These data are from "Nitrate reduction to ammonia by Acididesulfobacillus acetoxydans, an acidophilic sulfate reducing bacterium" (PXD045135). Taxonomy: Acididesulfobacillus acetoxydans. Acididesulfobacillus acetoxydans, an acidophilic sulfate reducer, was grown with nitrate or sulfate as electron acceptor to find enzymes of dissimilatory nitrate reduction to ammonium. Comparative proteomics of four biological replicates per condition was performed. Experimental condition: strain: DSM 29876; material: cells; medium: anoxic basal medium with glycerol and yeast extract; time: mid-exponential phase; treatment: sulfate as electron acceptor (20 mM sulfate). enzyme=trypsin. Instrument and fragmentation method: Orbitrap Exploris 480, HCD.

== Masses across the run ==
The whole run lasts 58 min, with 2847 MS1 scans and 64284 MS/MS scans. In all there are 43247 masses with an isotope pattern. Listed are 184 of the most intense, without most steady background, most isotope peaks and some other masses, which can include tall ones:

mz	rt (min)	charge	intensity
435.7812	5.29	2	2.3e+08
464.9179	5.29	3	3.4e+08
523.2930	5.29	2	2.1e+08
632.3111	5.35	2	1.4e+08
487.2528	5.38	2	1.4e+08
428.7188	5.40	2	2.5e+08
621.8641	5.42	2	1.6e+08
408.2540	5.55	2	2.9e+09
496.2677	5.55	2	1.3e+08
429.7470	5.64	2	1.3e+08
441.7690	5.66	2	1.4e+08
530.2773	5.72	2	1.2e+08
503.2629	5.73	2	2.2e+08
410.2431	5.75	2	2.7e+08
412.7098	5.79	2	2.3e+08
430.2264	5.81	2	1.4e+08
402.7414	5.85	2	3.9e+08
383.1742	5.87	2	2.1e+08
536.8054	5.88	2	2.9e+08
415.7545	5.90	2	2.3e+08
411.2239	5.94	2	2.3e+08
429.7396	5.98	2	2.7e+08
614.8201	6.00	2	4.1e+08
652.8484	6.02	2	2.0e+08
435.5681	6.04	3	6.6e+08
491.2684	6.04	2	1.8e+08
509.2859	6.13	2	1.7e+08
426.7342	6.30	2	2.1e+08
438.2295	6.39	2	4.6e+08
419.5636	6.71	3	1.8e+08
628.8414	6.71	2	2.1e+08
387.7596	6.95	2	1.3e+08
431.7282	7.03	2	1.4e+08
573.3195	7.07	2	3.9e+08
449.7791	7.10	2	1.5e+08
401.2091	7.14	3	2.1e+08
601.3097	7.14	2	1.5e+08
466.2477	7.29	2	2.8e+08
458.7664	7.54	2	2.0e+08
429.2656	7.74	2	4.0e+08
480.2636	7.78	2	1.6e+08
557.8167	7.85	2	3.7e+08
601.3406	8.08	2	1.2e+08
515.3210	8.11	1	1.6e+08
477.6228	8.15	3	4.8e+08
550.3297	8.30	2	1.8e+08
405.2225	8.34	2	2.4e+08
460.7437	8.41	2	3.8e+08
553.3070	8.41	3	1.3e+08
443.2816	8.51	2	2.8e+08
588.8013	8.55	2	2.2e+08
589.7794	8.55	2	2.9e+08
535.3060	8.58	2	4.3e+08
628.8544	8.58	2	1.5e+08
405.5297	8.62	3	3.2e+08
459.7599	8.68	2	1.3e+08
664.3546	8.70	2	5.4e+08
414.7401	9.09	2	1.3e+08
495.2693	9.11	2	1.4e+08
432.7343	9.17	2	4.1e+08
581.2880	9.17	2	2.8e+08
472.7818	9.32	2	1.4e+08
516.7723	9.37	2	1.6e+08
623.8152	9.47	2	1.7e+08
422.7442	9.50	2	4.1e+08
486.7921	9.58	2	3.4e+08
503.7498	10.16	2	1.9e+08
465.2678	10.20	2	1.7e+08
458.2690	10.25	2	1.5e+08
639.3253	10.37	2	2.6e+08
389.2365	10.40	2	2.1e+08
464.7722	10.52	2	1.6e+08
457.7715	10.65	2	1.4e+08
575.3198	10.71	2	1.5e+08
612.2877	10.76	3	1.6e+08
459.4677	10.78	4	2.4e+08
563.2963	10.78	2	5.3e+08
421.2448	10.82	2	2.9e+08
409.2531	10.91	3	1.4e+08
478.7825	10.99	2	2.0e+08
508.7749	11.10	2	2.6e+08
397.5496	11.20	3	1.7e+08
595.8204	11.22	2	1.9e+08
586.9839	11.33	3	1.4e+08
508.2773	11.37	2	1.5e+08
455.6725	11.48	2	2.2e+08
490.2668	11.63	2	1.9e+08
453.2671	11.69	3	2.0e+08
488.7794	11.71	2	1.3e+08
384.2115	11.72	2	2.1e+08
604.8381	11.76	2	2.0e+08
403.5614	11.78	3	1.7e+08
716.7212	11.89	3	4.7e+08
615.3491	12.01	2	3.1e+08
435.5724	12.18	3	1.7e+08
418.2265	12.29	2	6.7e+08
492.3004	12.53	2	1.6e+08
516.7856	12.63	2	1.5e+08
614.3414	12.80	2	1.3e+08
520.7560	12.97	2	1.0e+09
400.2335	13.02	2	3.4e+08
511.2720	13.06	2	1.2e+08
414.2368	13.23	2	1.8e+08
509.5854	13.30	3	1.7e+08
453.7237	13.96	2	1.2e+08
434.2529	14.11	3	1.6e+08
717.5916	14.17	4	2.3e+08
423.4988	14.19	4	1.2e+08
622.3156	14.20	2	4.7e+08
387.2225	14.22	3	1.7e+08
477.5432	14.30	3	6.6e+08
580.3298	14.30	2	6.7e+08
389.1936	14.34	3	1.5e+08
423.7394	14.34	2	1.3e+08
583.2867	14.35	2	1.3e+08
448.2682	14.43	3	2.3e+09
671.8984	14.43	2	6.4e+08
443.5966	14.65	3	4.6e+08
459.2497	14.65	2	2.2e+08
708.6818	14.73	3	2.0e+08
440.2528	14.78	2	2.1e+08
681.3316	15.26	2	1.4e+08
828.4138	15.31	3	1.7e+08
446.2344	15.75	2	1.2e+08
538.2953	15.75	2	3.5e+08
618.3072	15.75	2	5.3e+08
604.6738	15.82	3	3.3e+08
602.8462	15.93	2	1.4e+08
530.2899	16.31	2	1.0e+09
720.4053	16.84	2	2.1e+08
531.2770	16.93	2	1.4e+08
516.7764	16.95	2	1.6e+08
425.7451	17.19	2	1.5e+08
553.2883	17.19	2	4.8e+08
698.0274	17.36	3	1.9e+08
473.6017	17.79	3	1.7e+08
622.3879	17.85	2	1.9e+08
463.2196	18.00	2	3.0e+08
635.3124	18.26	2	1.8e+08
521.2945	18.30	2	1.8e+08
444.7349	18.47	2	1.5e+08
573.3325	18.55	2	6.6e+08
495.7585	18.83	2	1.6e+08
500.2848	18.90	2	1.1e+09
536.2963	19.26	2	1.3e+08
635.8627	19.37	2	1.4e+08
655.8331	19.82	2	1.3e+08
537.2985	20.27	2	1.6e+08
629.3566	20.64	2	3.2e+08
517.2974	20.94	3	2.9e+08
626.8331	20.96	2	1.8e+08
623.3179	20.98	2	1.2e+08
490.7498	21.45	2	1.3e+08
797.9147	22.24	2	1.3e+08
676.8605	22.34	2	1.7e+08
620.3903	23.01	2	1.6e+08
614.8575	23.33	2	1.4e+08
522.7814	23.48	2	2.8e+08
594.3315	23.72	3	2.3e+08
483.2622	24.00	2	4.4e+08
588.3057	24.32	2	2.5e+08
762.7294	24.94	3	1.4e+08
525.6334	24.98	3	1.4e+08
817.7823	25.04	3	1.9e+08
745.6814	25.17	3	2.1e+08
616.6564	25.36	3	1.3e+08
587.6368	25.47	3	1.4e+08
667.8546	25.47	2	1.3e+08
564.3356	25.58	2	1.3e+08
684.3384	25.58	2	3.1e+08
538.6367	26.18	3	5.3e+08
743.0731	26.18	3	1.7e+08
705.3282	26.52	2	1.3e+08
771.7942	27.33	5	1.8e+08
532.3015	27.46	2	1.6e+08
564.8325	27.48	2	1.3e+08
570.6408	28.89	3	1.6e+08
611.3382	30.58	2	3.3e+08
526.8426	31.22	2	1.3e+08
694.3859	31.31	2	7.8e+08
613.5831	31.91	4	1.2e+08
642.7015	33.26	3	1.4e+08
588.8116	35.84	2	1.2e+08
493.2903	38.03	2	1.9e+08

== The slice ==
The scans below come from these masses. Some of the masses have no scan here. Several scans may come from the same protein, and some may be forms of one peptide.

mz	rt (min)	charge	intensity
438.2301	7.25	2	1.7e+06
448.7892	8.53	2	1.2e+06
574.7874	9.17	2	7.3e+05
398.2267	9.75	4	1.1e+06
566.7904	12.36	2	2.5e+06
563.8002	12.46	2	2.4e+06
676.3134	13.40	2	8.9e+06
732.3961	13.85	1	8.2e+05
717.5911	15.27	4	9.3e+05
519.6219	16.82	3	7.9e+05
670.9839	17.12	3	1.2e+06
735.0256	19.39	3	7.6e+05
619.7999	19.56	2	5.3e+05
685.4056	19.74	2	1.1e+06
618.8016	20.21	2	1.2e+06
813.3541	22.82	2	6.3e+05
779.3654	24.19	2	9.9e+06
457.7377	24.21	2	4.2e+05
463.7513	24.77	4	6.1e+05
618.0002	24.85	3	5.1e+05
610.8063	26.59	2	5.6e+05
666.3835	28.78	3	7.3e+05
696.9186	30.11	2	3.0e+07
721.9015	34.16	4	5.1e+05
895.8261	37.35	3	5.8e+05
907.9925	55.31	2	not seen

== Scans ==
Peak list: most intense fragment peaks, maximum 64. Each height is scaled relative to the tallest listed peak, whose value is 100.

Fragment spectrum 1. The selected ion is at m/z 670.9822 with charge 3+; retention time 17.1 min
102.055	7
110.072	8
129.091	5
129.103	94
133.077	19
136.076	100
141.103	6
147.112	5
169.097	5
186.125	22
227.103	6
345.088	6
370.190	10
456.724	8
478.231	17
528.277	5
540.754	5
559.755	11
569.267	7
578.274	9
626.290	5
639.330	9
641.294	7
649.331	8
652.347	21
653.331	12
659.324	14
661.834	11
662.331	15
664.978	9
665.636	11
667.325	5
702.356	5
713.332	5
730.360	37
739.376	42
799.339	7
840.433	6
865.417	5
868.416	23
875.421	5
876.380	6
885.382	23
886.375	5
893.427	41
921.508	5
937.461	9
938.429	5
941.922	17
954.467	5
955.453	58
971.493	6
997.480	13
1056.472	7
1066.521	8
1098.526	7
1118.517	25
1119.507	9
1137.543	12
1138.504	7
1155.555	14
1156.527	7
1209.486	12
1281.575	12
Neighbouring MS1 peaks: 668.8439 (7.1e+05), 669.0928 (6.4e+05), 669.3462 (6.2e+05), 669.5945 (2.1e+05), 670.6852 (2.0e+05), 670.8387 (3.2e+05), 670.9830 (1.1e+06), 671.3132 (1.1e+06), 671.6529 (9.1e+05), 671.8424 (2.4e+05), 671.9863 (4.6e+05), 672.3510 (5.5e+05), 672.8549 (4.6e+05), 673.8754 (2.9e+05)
Possible peptides:
  KLGDGGMAYYSESGYREK - 0.99
Protein: 3-hydroxyacyl-CoA dehydrogenase, NAD binding domain protein (DEACI_1576, A0A8S0WYR0)
Assignments: 102.055 -> imm. E | 129.103 -> y1-H2O | 136.076 -> imm. Y | 141.103 -> b3-H2O^2 | 147.112 -> y1 | 370.190 -> y6^2 | 478.231 -> y8^2 | 528.277 -> b6 | 559.755 -> y9^2 | 641.294 -> y10^2 | 652.347 -> y5 | 659.324 -> b7 | 664.978 -> precursor-H2O^3 | 713.332 -> b8-NH3 | 730.360 -> b8 | 739.376 -> y6 | 799.339 -> y14^2 | 868.416 -> y7 | 875.421 -> b9-H2O | 876.380 -> b9-NH3 | 885.382 -> y16^2 | 893.427 -> b9 | 938.429 -> y8-NH3 | 941.922 -> y17^2 | 955.453 -> y8 | 1056.472 -> b10 | 1118.517 -> y9 | 1281.575 -> y10

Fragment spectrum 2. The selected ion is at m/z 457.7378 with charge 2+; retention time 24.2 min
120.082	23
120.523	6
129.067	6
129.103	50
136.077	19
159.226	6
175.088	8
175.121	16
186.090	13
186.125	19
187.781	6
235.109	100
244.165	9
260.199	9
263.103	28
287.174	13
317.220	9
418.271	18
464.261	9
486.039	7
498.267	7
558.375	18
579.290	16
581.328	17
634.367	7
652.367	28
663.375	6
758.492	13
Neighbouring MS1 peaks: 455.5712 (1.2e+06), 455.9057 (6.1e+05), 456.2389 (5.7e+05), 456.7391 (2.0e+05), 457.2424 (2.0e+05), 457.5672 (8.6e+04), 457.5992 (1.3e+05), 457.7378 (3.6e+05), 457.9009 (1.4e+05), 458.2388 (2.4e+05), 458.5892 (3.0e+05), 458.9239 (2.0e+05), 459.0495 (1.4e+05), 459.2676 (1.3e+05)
Possible peptides:
  DFAYTGKI - 0.99
Protein: Peroxiredoxin (DEACI_0888, A0A8S0XAQ5)
Assignments: 120.082 -> imm. F | 136.077 -> imm. Y | 186.125 -> int(GK) | 235.109 -> a2 | 260.199 -> y2 | 263.103 -> b2 | 287.174 -> int(TGK) | 317.220 -> y3 | 418.271 -> y4 | 581.328 -> y5 | 634.367 -> y6-H2O | 652.367 -> y6

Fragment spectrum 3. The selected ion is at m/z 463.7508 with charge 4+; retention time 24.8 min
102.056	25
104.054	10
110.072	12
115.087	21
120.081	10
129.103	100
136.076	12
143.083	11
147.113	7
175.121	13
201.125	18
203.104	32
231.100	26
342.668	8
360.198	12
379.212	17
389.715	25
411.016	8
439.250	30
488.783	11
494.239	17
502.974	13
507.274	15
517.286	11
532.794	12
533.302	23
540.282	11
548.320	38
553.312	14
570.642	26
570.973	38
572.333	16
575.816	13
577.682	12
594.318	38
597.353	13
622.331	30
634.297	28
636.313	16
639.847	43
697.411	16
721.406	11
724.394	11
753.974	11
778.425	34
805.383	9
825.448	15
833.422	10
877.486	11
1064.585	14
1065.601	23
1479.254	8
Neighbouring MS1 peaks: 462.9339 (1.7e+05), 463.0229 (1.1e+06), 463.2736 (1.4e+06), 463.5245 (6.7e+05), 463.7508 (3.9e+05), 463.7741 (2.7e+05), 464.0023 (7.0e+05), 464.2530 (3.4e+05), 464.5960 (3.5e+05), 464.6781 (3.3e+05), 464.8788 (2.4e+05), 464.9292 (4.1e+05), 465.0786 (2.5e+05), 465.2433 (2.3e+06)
Possible peptides:
  AADRYGIEVVGVKDGFR - 0.99
Protein: ATP-dependent 6-phosphofructokinase (pfkA, A0A8S0WH36)
Assignments: 102.056 -> imm. E | 115.087 -> a2 | 120.081 -> imm. F | 136.076 -> imm. Y | 143.083 -> b2 | 175.121 -> y1 | 379.212 -> y3 | 389.715 -> y7^2 | 439.250 -> y8^2 | 488.783 -> y9^2 | 494.239 -> y4 | 553.312 -> y10^2 | 570.642 -> y15^3 | 570.973 -> y15^3 M+1 | 594.318 -> y16^3 | 622.331 -> y5 | 634.297 -> b6 | 721.406 -> y6 | 778.425 -> y7 | 877.486 -> y8

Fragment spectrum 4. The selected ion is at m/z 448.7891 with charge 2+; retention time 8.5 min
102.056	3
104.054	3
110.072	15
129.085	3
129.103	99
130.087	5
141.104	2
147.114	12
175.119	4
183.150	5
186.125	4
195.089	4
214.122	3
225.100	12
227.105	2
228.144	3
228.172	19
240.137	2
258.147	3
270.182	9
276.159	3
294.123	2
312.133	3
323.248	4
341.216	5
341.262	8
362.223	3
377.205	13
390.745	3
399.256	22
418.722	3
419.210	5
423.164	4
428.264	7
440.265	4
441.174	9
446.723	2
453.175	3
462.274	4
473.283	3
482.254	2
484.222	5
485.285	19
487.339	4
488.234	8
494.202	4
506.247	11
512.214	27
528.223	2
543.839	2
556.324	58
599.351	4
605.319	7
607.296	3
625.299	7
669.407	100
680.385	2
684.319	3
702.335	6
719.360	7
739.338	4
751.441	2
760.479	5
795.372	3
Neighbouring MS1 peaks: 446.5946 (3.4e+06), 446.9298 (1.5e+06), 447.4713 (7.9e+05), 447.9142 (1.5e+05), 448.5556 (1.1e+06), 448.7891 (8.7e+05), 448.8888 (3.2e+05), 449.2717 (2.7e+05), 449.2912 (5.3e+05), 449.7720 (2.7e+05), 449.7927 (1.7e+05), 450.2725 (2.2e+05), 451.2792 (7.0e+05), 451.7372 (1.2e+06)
Possible peptides:
  VKIAGPGVR - 0.99
Protein: 3-hydroxyacyl-CoA dehydrogenase, NAD binding domain protein (DEACI_1576, A0A8S0WYR0)
Assignments: 175.119 -> y1 | 228.172 -> b2 | 323.248 -> b3-H2O | 390.745 -> y8-NH3^2 | 399.256 -> y8^2 | 428.264 -> y4 | 485.285 -> y5 | 556.324 -> y6 | 669.407 -> y7
Likely interfering peptide: SHSEALNVETEK, 3+, precursor 448.56. Ions: 147.114 -> y1 | 225.100 -> b2 | 276.159 -> y2 | 312.133 -> b3 | 377.205 -> y3 | 441.174 -> b4 | 506.247 -> y4 | 512.214 -> b5 | 605.319 -> y5 | 625.299 -> b6 | 719.360 -> y6 | 739.338 -> b7

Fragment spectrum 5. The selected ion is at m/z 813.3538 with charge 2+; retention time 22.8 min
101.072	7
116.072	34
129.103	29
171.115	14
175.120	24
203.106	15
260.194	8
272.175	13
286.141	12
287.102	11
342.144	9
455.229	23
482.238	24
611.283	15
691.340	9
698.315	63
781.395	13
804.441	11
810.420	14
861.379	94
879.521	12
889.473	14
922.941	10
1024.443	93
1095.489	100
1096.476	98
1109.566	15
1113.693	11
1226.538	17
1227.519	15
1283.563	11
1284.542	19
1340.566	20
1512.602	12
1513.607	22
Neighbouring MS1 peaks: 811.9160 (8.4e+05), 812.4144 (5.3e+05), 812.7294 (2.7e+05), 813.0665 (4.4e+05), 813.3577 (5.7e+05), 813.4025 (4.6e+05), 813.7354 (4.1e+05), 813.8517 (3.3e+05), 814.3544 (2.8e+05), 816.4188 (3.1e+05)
Possible peptides:
  LGDGGMAYYSESGYR - 0.99
Protein: 3-hydroxyacyl-CoA dehydrogenase, NAD binding domain protein (DEACI_1576, A0A8S0WYR0)
Assignments: 171.115 -> b2 | 175.120 -> y1 | 286.141 -> b3 | 287.102 -> int(GDGG) | 482.238 -> y4 | 611.283 -> y5 | 698.315 -> y6 | 861.379 -> y7 | 1024.443 -> y8 | 1095.489 -> y9 | 1340.566 -> y12 | 1512.602 -> y14 | 1513.607 -> y14 M+1

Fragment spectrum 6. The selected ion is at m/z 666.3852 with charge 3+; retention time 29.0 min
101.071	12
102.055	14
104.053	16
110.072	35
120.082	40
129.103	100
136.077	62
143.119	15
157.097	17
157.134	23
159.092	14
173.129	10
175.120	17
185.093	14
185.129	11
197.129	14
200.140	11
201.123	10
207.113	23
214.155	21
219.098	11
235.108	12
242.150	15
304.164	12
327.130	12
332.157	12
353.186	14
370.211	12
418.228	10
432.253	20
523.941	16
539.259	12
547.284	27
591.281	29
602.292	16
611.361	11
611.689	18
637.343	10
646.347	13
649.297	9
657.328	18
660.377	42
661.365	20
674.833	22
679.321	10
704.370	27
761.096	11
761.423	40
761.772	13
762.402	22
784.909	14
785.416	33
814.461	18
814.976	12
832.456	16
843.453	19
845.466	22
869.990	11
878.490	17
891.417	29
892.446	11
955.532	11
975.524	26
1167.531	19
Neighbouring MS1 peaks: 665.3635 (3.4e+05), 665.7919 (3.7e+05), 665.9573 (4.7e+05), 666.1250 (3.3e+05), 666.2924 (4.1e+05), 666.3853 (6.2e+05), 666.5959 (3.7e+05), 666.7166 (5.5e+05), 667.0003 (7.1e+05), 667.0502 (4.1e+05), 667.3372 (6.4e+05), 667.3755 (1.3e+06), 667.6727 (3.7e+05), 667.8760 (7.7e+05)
Possible peptides:
  QLQWVKQQLAKVEAKAE - 0.90
Protein: DUF5320 domain-containing protein (DEACI_2116, A0A8S0W841)
Assignments: 101.071 -> a1 | 102.055 -> imm. E | 159.092 -> imm. W | 214.155 -> a2 | 219.098 -> y2 | 242.150 -> b2 | 353.186 -> b3-NH3 | 370.211 -> b3 | 418.228 -> y4 | 539.259 -> b4-NH3 | 637.343 -> b5-H2O | 646.347 -> y6 | 660.377 -> precursor-H2O^3 | 814.461 -> y14^2 | 845.466 -> y8 | 869.990 -> y15-NH3^2 | 878.490 -> y15^2
Likely interfering peptide: RYDDVLEFEKLSAEER, 3+, precursor 667.00. Ions: 175.120 -> y1 | 304.164 -> y2 | 649.297 -> b5 | 832.456 -> y7 | 891.417 -> b7 | 1167.531 -> b9

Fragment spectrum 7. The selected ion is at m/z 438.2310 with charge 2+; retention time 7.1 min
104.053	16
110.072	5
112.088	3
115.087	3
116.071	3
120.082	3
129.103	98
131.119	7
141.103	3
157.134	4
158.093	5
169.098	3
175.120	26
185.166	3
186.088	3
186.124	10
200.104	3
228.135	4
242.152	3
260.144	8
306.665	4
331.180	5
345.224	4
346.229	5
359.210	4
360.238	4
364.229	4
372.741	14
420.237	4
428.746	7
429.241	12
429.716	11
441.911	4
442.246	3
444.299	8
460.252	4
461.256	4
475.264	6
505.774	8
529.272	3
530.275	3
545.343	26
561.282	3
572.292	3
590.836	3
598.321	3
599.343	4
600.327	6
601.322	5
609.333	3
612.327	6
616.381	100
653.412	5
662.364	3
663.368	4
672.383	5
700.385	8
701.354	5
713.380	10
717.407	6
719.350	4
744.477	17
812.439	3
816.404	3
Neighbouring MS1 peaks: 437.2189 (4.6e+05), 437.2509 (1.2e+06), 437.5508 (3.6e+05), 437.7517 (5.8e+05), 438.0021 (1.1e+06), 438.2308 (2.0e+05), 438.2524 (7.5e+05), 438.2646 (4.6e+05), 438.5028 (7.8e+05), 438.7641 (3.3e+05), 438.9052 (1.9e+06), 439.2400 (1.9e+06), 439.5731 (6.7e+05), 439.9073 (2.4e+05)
Possible peptides: unassigned

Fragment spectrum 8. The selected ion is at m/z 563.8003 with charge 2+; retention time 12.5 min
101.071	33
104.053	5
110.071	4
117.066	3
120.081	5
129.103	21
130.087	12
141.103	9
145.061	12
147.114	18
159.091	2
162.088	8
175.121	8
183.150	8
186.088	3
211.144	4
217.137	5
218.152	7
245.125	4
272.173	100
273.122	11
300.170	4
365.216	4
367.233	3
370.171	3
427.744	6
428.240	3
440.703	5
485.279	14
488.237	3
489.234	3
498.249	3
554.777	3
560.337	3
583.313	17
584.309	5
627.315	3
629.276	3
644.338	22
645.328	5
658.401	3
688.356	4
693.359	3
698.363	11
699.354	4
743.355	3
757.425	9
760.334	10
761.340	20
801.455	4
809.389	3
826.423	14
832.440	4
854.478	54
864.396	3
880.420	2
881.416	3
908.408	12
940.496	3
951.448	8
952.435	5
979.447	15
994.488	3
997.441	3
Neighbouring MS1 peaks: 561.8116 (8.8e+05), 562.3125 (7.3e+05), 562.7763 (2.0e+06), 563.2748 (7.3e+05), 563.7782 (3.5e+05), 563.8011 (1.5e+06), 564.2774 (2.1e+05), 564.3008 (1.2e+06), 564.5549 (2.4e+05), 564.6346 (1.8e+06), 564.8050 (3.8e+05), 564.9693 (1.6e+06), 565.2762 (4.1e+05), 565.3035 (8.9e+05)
Possible peptides:
  SGQPLGVTDPR - 0.99
Protein: UDP-glucose 4-epimerase (DEACI_2085, A0A8S0VYL3)
Assignments: 101.071 -> imm. Q | 117.066 -> a2 | 145.061 -> b2 | 175.121 -> y1 | 245.125 -> a3 | 272.173 -> y2 | 273.122 -> b3 | 367.233 -> int(PLGV) | 370.171 -> b4 | 427.744 -> y8^2 | 488.237 -> y4 | 583.313 -> int(PLGVTD) | 627.315 -> y6-NH3 | 644.338 -> y6 | 757.425 -> y7 | 854.478 -> y8

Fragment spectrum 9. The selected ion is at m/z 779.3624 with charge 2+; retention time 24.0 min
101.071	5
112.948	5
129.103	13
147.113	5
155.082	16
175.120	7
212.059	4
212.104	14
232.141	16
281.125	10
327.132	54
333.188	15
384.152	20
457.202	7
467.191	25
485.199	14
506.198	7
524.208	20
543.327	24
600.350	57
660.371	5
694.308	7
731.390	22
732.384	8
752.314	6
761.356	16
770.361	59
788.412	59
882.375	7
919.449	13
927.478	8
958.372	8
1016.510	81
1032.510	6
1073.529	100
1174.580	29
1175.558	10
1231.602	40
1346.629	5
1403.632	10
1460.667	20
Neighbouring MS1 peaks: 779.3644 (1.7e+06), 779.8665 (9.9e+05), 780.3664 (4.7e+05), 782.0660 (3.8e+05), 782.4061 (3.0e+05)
Possible peptides:
  PGGDGTGPMGMGPLTGR - 0.99
Protein: DUF5320 domain-containing protein (DEACI_2116, A0A8S0W841)
Assignments: 155.082 -> b2 | 175.120 -> y1 | 212.104 -> b3 | 232.141 -> y2 | 327.132 -> b4 | 333.188 -> y3 | 384.152 -> b5 | 467.191 -> b6-H2O | 485.199 -> b6 | 524.208 -> b7-H2O | 543.327 -> y5 | 600.350 -> y6 | 731.390 -> y7 | 752.314 -> b9-H2O | 770.361 -> precursor-H2O^2 | 788.412 -> y8 | 919.449 -> y9 | 958.372 -> b11 | 1016.510 -> y10 | 1073.529 -> y11 | 1174.580 -> y12 | 1231.602 -> y13 | 1346.629 -> y14 | 1403.632 -> y15 | 1460.667 -> y16

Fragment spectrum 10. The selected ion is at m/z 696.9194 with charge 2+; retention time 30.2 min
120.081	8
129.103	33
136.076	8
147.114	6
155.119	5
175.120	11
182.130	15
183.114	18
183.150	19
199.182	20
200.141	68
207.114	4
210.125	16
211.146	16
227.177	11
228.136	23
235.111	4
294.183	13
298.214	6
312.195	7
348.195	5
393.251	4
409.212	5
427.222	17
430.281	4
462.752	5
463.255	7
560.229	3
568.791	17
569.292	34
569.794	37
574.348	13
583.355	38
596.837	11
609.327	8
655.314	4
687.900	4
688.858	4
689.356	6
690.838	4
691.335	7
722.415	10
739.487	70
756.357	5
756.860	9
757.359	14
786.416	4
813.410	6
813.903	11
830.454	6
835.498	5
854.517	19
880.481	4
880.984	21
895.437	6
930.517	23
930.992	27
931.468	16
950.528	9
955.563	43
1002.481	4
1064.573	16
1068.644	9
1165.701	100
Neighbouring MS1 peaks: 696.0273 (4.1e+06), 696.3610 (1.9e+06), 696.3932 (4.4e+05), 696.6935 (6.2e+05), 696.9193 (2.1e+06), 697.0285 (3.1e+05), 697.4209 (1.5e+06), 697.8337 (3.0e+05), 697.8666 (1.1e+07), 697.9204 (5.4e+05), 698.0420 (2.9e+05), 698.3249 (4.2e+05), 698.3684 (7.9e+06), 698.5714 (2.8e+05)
Possible peptides:
  QVPLTDPVLLAAR - 0.99
Protein: ATP-dependent 6-phosphofructokinase (pfkA, A0A8S0WH36)
Assignments: 175.120 -> y1 | 183.150 -> int(PL-CO) | 199.182 -> int(LL-CO) | 200.141 -> a2 | 210.125 -> b2-H2O | 211.146 -> int(PL) | 227.177 -> int(LL) | 228.136 -> b2 | 298.214 -> int(LLA) | 312.195 -> int(PLT) | 427.222 -> int(PLTD) | 430.281 -> y4 | 574.348 -> y11-H2O^2 | 583.355 -> y11^2 | 739.487 -> y7 | 854.517 -> y8 | 955.563 -> y9 | 1068.644 -> y10 | 1165.701 -> y11
Likely interfering peptide: SDKNDILSEVFK, 2+, precursor 697.86. Ions: 147.114 -> y1 | 294.183 -> y2 | 393.251 -> y3 | 609.327 -> y5 | 722.415 -> y6 | 835.498 -> y7 | 950.528 -> y8 | 1002.481 -> b9 | 1064.573 -> y9

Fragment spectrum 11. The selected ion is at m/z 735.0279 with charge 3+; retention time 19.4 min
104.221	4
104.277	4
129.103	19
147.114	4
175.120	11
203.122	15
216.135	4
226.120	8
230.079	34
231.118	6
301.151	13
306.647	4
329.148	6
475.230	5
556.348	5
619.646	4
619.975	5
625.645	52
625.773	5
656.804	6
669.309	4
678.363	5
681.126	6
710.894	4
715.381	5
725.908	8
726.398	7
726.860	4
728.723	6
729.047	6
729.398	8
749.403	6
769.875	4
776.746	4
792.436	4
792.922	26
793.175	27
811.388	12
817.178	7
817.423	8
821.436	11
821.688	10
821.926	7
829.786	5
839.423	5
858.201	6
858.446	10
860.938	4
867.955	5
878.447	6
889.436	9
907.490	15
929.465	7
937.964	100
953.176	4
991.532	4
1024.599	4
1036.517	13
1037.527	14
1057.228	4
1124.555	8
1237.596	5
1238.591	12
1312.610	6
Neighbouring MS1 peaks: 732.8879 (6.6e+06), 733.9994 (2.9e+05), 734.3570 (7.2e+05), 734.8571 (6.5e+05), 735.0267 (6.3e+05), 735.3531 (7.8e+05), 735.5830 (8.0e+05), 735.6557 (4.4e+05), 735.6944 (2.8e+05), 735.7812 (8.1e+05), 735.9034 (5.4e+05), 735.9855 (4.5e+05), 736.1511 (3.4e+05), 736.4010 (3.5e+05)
Possible peptides:
  DGGVPGVGLRPDEDGLGHGGADR - 0.90
Protein: Glycosyltransferase subfamily 4-like, N-terminal domain protein (DEACI_0256, A0A8S0X2Z4)
Assignments: 175.120 -> y1 | 230.079 -> b3 | 301.151 -> a4 | 306.647 -> y6^2 | 329.148 -> b4 | 475.230 -> y5 | 669.309 -> y7 | 811.388 -> y16^2 | 839.423 -> y9 | 860.938 -> y17^2 | 889.436 -> y18^2 | 937.964 -> y19^2
Likely interfering peptide: MVNSGTEATMSALR, 2+, precursor 734.35. Ions: 231.118 -> b2 | 678.363 -> y6 | 749.403 -> y7 | 878.447 -> y8 | 1036.517 -> y10 | 1237.596 -> y12

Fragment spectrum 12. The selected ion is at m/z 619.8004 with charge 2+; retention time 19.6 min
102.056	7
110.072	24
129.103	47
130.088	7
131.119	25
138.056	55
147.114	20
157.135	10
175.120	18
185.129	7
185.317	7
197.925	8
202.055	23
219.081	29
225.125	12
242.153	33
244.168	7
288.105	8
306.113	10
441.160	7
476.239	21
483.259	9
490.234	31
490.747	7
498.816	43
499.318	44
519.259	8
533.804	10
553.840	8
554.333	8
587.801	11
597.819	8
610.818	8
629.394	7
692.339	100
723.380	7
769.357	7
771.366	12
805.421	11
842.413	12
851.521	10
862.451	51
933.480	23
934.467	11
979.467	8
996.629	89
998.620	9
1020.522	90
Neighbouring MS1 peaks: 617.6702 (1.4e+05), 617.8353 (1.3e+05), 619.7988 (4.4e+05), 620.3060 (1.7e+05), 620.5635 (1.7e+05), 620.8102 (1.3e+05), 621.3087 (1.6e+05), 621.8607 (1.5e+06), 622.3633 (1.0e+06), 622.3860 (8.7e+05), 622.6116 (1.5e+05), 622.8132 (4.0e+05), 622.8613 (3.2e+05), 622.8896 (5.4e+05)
Possible peptides:
  AM[+15.9949]SAGLPESFGR - 0.99
Protein: 3-hydroxyacyl-CoA dehydrogenase, NAD binding domain protein (DEACI_1576, A0A8S0WYR0)
Assignments: 102.056 -> imm. E | 175.120 -> y1 | 219.081 -> b2 | 242.153 -> int(AGL) | 288.105 -> b3-H2O | 306.113 -> b3 | 483.259 -> b6-CH4SO | 587.801 -> precursor-CH4SO^2 | 692.339 -> y6 | 805.421 -> y7 | 862.451 -> y8 | 933.480 -> y9 | 1020.522 -> y10

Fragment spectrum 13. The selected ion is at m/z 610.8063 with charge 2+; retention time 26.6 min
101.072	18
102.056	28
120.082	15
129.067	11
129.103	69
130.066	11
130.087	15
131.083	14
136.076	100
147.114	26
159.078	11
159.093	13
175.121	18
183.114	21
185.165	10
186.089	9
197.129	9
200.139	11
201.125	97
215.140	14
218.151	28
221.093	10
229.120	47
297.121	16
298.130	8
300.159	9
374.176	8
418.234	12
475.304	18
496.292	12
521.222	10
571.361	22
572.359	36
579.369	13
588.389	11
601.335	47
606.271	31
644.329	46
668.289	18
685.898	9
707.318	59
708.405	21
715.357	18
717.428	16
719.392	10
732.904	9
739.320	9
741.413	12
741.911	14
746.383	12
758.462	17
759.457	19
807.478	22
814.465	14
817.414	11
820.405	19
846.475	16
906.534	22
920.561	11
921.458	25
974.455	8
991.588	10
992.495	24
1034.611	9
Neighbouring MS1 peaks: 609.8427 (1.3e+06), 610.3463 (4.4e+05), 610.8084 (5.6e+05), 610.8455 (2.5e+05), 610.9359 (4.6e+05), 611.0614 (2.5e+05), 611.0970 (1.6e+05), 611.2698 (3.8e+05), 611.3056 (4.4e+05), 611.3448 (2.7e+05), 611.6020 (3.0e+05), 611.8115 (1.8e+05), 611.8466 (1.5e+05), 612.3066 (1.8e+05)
Possible peptides:
  DLATLTGMENR - 0.99
Protein: ATP-dependent 6-phosphofructokinase (pfkA, A0A8S0WH36)
Assignments: 102.056 -> imm. E | 175.121 -> y1 | 201.125 -> a2 | 229.120 -> b2 | 300.159 -> b3 | 606.271 -> y5 | 707.318 -> y6 | 820.405 -> y7 | 921.458 -> y8 | 992.495 -> y9

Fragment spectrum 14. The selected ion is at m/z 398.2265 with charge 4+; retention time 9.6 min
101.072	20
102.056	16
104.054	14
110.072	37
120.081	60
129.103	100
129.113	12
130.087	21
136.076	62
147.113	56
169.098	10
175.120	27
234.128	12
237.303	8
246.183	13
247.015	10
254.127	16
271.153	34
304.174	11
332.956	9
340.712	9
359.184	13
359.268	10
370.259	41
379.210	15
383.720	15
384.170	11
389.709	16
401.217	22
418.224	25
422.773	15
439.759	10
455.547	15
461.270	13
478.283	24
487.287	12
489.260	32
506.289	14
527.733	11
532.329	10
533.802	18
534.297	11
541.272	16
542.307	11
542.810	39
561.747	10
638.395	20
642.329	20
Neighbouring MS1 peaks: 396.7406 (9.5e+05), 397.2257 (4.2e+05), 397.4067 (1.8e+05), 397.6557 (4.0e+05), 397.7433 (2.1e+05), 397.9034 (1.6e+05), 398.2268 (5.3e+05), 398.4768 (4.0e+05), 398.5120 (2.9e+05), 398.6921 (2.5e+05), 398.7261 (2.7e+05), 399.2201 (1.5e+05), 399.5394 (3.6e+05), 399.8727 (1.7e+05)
Possible peptides:
  NRFAQENKDKLVK - 0.99
Protein: 3-hydroxyacyl-CoA dehydrogenase, NAD binding domain protein (DEACI_1576, A0A8S0WYR0)
Assignments: 101.072 -> imm. Q | 102.056 -> imm. E | 120.081 -> imm. F | 129.103 -> y1-H2O | 129.113 -> imm. R | 130.087 -> y1-NH3 | 147.113 -> y1 | 246.183 -> y2 | 254.127 -> b2-NH3 | 271.153 -> b2 | 359.268 -> y3 | 418.224 -> b3 | 422.773 -> y7^2 | 478.283 -> y8-H2O^2 | 487.287 -> y8^2 | 489.260 -> b4 | 542.307 -> y9-H2O^2 | 542.810 -> y9-NH3^2

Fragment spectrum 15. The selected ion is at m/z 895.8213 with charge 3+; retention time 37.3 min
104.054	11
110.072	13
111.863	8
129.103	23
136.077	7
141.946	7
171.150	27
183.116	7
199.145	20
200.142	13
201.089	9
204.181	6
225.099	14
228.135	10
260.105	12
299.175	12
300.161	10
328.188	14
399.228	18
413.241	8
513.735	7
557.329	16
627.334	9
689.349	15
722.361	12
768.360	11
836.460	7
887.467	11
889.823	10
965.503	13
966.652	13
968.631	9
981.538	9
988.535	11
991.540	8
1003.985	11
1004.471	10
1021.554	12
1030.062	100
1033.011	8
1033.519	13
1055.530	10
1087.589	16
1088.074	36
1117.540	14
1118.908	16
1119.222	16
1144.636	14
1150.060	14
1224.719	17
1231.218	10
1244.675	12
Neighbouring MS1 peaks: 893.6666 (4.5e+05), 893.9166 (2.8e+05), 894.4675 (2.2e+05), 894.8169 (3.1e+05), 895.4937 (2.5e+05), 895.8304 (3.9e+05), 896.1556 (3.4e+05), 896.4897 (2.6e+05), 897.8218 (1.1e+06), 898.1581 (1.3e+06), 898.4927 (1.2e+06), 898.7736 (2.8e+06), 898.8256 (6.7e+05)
Possible peptides:
  VVEALDPGTMTYALPRPAVFPALEK - 0.90
Protein: 3-hydroxyacyl-CoA dehydrogenase, NAD binding domain protein (DEACI_1576, A0A8S0WYR0)
Assignments: 104.054 -> imm. M | 129.103 -> y1-H2O | 136.077 -> imm. Y | 171.150 -> a2 | 199.145 -> b2 | 328.188 -> b3 | 399.228 -> b4 | 413.241 -> int(VEAL) | 557.329 -> y5 | 627.334 -> b6 | 889.823 -> precursor-H2O^3 | 981.538 -> y18^2 | 991.540 -> b19^2 | 1021.554 -> y19-NH3^2 | 1030.062 -> y19^2 | 1087.589 -> y20^2 | 1224.719 -> y11

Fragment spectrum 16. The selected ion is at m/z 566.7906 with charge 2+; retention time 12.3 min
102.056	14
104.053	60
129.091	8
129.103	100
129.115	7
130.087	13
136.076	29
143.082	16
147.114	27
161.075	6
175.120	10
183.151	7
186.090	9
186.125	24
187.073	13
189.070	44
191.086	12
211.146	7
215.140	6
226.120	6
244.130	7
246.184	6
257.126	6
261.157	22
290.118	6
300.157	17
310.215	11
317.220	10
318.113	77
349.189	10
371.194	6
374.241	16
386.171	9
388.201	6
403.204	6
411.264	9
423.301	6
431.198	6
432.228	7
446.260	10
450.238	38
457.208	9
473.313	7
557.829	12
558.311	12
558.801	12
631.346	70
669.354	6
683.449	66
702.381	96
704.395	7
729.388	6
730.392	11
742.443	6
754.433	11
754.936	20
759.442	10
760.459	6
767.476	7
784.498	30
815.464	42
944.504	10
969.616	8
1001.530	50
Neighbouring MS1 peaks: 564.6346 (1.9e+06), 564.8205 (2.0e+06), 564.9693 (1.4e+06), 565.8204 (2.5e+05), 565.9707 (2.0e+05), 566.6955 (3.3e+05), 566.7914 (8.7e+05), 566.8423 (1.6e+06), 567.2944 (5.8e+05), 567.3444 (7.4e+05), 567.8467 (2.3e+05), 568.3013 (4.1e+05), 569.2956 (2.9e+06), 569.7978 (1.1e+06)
Possible peptides:
  MGELAGQEAVK - 0.99
Protein: D-ribose-binding protein (DEACI_0955, A0A8S0W7J6)
Assignments: 102.056 -> imm. E | 104.053 -> imm. M | 129.103 -> y1-H2O | 130.087 -> y1-NH3 | 147.114 -> y1 | 161.075 -> a2 | 186.090 -> int(GQ) | 187.073 -> int(GE) | 189.070 -> b2 | 246.184 -> y2 | 257.126 -> int(AGQ) | 290.118 -> a3 | 300.157 -> int(GEL) | 317.220 -> y3 | 318.113 -> b3 | 371.194 -> int(GELA) | 386.171 -> int(AGQE) | 403.204 -> a4 | 431.198 -> b4 | 446.260 -> y4 | 631.346 -> y6 | 702.381 -> y7 | 815.464 -> y8 | 944.504 -> y9 | 1001.530 -> y10
Likely interfering peptide: YGKTPIVLNK, 2+, precursor 566.84. Ions: 261.157 -> y2 | 349.189 -> b3 | 374.241 -> y3 | 450.238 -> b4 | 473.313 -> y4 | 683.449 -> y6 | 759.442 -> b7 | 784.498 -> y7 | 969.616 -> y9

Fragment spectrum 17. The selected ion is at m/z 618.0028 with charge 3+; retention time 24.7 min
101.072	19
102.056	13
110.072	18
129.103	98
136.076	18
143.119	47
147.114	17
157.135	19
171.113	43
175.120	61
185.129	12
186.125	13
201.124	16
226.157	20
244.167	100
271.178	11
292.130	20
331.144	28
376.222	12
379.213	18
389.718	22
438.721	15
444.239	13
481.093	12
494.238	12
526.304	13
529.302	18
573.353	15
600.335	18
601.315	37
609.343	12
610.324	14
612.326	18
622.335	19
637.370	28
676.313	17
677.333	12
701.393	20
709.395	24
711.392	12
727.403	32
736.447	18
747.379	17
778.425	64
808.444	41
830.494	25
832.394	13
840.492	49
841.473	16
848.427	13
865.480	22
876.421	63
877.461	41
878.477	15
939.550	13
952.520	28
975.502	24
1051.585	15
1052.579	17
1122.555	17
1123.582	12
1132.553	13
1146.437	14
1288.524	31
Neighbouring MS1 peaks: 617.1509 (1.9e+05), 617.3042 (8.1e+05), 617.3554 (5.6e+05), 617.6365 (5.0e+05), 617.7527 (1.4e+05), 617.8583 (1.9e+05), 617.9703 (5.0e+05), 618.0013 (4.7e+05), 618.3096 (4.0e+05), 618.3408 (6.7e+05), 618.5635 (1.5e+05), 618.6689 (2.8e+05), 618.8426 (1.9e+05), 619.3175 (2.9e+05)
The same neutral mass as scan 3, in a different charge state and at about the same time. Shared peaks include scan 3's y1, y3, y4, y5, y7 and y7^2.
Possible peptides:
  AADRYGIEVVGVKDGFR - 0.99
Protein: ATP-dependent 6-phosphofructokinase (pfkA, A0A8S0WH36)
Assignments: 102.056 -> imm. E | 136.076 -> imm. Y | 175.120 -> y1 | 379.213 -> y3 | 389.718 -> y7^2 | 438.721 -> b8^2 | 494.238 -> y4 | 612.326 -> precursor-NH3^3 | 622.335 -> y5 | 711.392 -> y13-NH3^2 | 747.379 -> b7 | 778.425 -> y7 | 848.427 -> a8 | 876.421 -> b8 | 975.502 -> b9

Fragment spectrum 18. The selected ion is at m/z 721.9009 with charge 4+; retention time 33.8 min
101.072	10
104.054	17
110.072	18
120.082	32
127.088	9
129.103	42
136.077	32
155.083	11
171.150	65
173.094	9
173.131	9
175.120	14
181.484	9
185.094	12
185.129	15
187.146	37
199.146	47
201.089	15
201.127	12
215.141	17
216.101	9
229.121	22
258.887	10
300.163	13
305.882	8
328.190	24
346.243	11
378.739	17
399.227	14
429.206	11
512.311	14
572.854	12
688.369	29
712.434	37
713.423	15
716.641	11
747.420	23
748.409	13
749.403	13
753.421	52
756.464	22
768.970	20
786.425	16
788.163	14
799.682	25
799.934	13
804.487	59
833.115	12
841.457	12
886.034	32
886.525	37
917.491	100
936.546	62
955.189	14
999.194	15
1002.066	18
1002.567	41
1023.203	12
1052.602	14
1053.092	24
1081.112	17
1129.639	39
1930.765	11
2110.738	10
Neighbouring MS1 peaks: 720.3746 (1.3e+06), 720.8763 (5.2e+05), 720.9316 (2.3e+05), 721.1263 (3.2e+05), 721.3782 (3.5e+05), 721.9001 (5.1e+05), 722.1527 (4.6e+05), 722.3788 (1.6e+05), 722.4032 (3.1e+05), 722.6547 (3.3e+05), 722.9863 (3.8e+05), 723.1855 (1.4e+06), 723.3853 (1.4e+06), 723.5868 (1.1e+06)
Compared with scan 15, the neutral mass is about 199.13 Da heavier. Recurring here: that scan's b2, b3 and b4. Moved by the same mass, divided by the ion's charge: that scan's y5 to 756.464 (y7 here), y18^2 to 1081.112 (y20^2 here), y19^2 to 1129.639 (y21^2 here).
Possible peptides:
  VVEALDPGTMTYALPRPAVFPALEKAK - 0.99
Protein: 3-hydroxyacyl-CoA dehydrogenase, NAD binding domain protein (DEACI_1576, A0A8S0WYR0)
Assignments: 104.054 -> imm. M | 120.082 -> imm. F | 127.088 -> int(PG-CO) | 129.103 -> y1-H2O | 136.077 -> imm. Y | 155.083 -> int(PG) | 171.150 -> a2 | 173.094 -> int(EA-CO) | 185.129 -> int(AL) | 199.146 -> b2 | 201.089 -> int(EA) | 201.127 -> y2-NH3 | 229.121 -> int(VE) | 328.190 -> b3 | 346.243 -> y3 | 378.739 -> y7^2 | 399.227 -> b4 | 512.311 -> b5 | 712.434 -> y13^2 | 753.421 -> y21^3 | 756.464 -> y7 | 768.970 -> y14^2 | 804.487 -> y15^2 | 886.034 -> y16^2 | 886.525 -> y8-NH3 | 936.546 -> y17^2 | 1002.066 -> y18^2 | 1002.567 -> y18^2 M+1 | 1052.602 -> y19^2 | 1081.112 -> y20^2 | 1129.639 -> y21^2

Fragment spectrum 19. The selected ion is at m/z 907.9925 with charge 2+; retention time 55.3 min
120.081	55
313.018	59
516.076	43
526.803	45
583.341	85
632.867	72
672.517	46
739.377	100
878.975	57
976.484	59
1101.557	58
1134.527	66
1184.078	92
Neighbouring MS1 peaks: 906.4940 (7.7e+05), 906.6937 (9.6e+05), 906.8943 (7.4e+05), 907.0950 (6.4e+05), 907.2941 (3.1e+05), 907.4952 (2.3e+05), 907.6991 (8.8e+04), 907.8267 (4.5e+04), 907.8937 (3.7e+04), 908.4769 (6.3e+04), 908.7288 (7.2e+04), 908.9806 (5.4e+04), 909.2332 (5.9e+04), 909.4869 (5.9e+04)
Possible peptides: no confident match

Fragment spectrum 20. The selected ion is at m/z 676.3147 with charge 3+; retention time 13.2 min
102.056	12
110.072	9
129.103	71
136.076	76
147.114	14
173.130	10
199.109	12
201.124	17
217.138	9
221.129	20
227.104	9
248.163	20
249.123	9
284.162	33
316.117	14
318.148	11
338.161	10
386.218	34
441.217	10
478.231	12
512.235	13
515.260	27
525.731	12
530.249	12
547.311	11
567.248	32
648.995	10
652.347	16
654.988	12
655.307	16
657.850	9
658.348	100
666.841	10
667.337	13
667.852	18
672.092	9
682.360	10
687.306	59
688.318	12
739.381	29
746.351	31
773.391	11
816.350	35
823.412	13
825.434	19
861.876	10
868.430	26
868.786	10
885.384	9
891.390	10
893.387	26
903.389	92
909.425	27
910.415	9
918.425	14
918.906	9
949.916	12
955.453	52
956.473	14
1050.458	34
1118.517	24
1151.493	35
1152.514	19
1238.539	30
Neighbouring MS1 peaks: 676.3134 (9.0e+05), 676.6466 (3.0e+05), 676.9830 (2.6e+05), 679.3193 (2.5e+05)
Compared with scan 1, this peptide measures about 16.00 Da heavier. The peaks in common include scan 1's y1, y5, y6, y7, y8, y8^2 and y9. Moved by the same mass, divided by the ion's charge: that scan's b8 to 746.351, b9 to 909.425, y16^2 to 893.387, y17^2 to 949.916.
Possible peptides:
  KLGDGGM[+15.9949]AYYSESGYREK - 0.99
Protein: 3-hydroxyacyl-CoA dehydrogenase, NAD binding domain protein (DEACI_1576, A0A8S0WYR0)
Assignments: 102.056 -> imm. E | 129.103 -> y1-H2O | 136.076 -> imm. Y | 147.114 -> y1 | 199.109 -> b4-NH3^2 | 338.161 -> b7^2 | 478.231 -> y8^2 | 652.347 -> y5 | 682.360 -> b8-CH4SO | 739.381 -> y6 | 746.351 -> b8 | 868.430 -> y7 | 891.390 -> b9-H2O | 893.387 -> y16^2 | 909.425 -> b9 | 949.916 -> y17^2 | 955.453 -> y8 | 1118.517 -> y9
Likely interfering peptide: ISTFSEGDEPNR, 2+, precursor 676.31. Ions: 201.124 -> b2 | 386.218 -> y3 | 515.260 -> y4 | 687.306 -> y6 | 816.350 -> y7 | 903.389 -> y8 | 1050.458 -> y9 | 1238.539 -> y11

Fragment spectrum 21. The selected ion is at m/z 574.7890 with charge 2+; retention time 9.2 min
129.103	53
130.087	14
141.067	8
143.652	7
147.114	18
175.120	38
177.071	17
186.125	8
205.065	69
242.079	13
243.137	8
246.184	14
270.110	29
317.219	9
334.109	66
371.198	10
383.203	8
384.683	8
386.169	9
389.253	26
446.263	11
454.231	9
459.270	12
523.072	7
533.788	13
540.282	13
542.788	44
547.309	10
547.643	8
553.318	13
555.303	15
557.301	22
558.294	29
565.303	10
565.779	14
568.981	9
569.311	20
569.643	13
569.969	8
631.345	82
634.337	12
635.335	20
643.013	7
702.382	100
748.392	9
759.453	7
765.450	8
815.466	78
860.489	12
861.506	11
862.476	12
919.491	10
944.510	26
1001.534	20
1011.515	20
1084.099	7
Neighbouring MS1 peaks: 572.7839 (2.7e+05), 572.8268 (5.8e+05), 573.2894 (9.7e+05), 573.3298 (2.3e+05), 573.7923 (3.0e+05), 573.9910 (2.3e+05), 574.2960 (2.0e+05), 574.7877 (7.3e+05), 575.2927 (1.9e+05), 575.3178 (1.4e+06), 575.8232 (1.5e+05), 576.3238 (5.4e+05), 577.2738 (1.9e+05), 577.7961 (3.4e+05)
Relative to scan 16, the neutral mass is about 16.00 Da heavier. The peaks in common include that scan's y2, y3, y4, y6, y7, y8, y9 and y10. Shifted by that mass: that scan's b2 to 205.065, b3 to 334.109.
Possible peptides:
  M[+15.9949]GELAGQEAVK - 0.99
Protein: D-ribose-binding protein (DEACI_0955, A0A8S0W7J6)
Assignments: 129.103 -> y1-H2O | 130.087 -> y1-NH3 | 141.067 -> b2-CH4SO | 147.114 -> y1 | 177.071 -> a2 | 205.065 -> b2 | 243.137 -> int(EL) | 246.184 -> y2 | 270.110 -> b3-CH4SO | 317.219 -> y3 | 334.109 -> b3 | 371.198 -> int(GELA) | 386.169 -> int(AGQE) | 446.263 -> y4 | 454.231 -> b5-CH4SO | 542.788 -> precursor-CH4SO^2 | 557.301 -> y5-NH3 | 565.779 -> precursor-H2O^2 | 631.345 -> y6 | 702.382 -> y7 | 815.466 -> y8 | 944.510 -> y9 | 1001.534 -> y10

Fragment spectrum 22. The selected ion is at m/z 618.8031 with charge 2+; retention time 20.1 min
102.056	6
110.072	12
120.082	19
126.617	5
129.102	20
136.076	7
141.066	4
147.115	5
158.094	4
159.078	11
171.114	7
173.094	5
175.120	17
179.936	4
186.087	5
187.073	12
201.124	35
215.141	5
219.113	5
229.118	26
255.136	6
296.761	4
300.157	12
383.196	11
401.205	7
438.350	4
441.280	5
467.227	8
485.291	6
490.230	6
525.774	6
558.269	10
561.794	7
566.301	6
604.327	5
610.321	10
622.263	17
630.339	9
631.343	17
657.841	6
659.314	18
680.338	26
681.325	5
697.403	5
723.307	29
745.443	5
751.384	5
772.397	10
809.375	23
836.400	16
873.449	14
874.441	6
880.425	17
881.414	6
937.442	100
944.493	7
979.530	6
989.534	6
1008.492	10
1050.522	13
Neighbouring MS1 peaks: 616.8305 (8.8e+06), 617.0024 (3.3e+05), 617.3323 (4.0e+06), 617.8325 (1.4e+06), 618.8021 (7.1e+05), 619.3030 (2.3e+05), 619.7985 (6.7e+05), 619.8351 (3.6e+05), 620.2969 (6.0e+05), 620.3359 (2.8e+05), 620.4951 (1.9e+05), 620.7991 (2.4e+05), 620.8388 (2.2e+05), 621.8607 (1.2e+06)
Relative to scan 13, this peptide measures about 15.99 Da heavier. Shared peaks include that scan's b2, b3 and y1. Shifted by that mass: scan 13's y5 to 622.263, y6 to 723.307, y7 to 836.400, y8 to 937.442, y9 to 1008.492.
Possible peptides:
  DLATLTGM[+15.9949]ENR - 0.99
Protein: ATP-dependent 6-phosphofructokinase (pfkA, A0A8S0WH36)
Assignments: 102.056 -> imm. E | 141.066 -> int(TG-H2O) | 158.094 -> y1-NH3 | 159.078 -> int(TG) | 173.094 -> int(AT) | 175.120 -> y1 | 201.124 -> a2 | 215.141 -> int(TL) | 229.118 -> b2 | 300.157 -> b3 | 383.196 -> b4-H2O | 401.205 -> b4 | 558.269 -> y5-CH4SO | 622.263 -> y5 | 659.314 -> y6-CH4SO | 723.307 -> y6 | 772.397 -> y7-CH4SO | 836.400 -> y7 | 873.449 -> y8-CH4SO | 937.442 -> y8 | 1008.492 -> y9

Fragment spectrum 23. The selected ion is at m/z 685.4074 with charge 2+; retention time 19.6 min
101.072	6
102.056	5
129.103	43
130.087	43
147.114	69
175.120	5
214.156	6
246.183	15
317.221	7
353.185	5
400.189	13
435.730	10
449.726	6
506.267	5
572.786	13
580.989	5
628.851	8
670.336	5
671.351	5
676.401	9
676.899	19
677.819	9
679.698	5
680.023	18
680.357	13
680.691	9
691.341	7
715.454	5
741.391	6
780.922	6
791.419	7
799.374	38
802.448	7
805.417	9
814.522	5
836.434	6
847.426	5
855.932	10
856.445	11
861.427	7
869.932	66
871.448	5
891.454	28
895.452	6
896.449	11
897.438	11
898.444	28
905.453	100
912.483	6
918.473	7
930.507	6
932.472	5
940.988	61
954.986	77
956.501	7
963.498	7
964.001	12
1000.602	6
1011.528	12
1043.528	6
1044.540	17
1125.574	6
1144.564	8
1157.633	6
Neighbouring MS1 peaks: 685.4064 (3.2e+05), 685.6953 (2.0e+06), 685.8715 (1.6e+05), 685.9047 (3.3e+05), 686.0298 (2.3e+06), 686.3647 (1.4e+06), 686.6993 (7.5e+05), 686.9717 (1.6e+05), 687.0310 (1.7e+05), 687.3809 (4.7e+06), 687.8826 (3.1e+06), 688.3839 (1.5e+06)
Possible peptides:
  QLQWVKQQLAK - 0.90
Protein: DUF5320 domain-containing protein (DEACI_2116, A0A8S0W841)
Assignments: 101.072 -> a1 | 129.103 -> y1-H2O | 130.087 -> y1-NH3 | 147.114 -> y1 | 214.156 -> a2 | 353.185 -> b3-NH3 | 676.401 -> precursor-H2O^2 | 676.899 -> precursor-NH3^2 | 715.454 -> y6 | 814.522 -> y7 | 1000.602 -> y8
Likely interfering peptide: AGGERAQEVLNQAREEAVK, 3+, precursor 685.69. Ions: 246.183 -> y2 | 799.374 -> b8 | 1011.528 -> b10 | 1044.540 -> y9 | 1157.633 -> y10

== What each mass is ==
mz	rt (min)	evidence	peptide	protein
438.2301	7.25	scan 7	unassigned	-
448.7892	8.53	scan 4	VKIAGPGVR	3-hydroxyacyl-CoA dehydrogenase, NAD binding domain protein (A0A8S0WYR0)
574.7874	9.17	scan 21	M[+15.9949]GELAGQEAVK	D-ribose-binding protein (A0A8S0W7J6)
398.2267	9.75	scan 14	NRFAQENKDKLVK	3-hydroxyacyl-CoA dehydrogenase, NAD binding domain protein (A0A8S0WYR0)
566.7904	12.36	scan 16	MGELAGQEAVK	D-ribose-binding protein (A0A8S0W7J6)
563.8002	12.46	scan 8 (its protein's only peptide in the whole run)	SGQPLGVTDPR	UDP-glucose 4-epimerase (A0A8S0VYL3) (rests on one peptide)
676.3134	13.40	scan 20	KLGDGGM[+15.9949]AYYSESGYREK	3-hydroxyacyl-CoA dehydrogenase, NAD binding domain protein (A0A8S0WYR0)
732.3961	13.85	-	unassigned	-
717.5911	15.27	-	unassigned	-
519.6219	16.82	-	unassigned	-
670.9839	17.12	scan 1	KLGDGGMAYYSESGYREK	3-hydroxyacyl-CoA dehydrogenase, NAD binding domain protein (A0A8S0WYR0)
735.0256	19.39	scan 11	DGGVPGVGLRPDEDGLGHGGADR	Glycosyltransferase subfamily 4-like, N-terminal domain protein (A0A8S0X2Z4)
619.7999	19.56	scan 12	AM[+15.9949]SAGLPESFGR	3-hydroxyacyl-CoA dehydrogenase, NAD binding domain protein (A0A8S0WYR0)
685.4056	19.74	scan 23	QLQWVKQQLAK	DUF5320 domain-containing protein (A0A8S0W841)
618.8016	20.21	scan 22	DLATLTGM[+15.9949]ENR	pfkA
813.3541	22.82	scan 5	LGDGGMAYYSESGYR	3-hydroxyacyl-CoA dehydrogenase, NAD binding domain protein (A0A8S0WYR0)
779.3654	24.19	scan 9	PGGDGTGPMGMGPLTGR	DUF5320 domain-containing protein (A0A8S0W841)
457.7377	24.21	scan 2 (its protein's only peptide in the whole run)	DFAYTGKI	Peroxiredoxin (A0A8S0XAQ5) (rests on one peptide)
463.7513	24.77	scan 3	AADRYGIEVVGVKDGFR	pfkA
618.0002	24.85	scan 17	AADRYGIEVVGVKDGFR	pfkA
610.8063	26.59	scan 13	DLATLTGMENR	pfkA
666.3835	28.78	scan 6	QLQWVKQQLAKVEAKAE	DUF5320 domain-containing protein (A0A8S0W841)
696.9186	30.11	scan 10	QVPLTDPVLLAAR	pfkA
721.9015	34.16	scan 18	VVEALDPGTMTYALPRPAVFPALEKAK	3-hydroxyacyl-CoA dehydrogenase, NAD binding domain protein (A0A8S0WYR0)
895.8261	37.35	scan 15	VVEALDPGTMTYALPRPAVFPALEK	3-hydroxyacyl-CoA dehydrogenase, NAD binding domain protein (A0A8S0WYR0)
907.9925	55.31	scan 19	unassigned	-

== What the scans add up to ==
- Scans 1, 4, 5, 12, 14, 15, 18 and 20: 7 peptides of 3-hydroxyacyl-CoA dehydrogenase, NAD binding domain protein (DEACI_1576, A0A8S0WYR0). These scans cover residues 57-69, 141-152, 312-338, 441-458 and 707-715 of its 795 residues.
- Scans 3, 10, 13, 17 and 22: 3 peptides of ATP-dependent 6-phosphofructokinase (pfkA, A0A8S0WH36). These scans cover residues 26-42, 267-277 and 339-351 of its 359 residues.
- Scans 6, 9 and 23: 3 peptides of DUF5320 domain-containing protein (DEACI_2116, A0A8S0W841). These scans cover residues 2-18 and 91-107 of its 107 residues.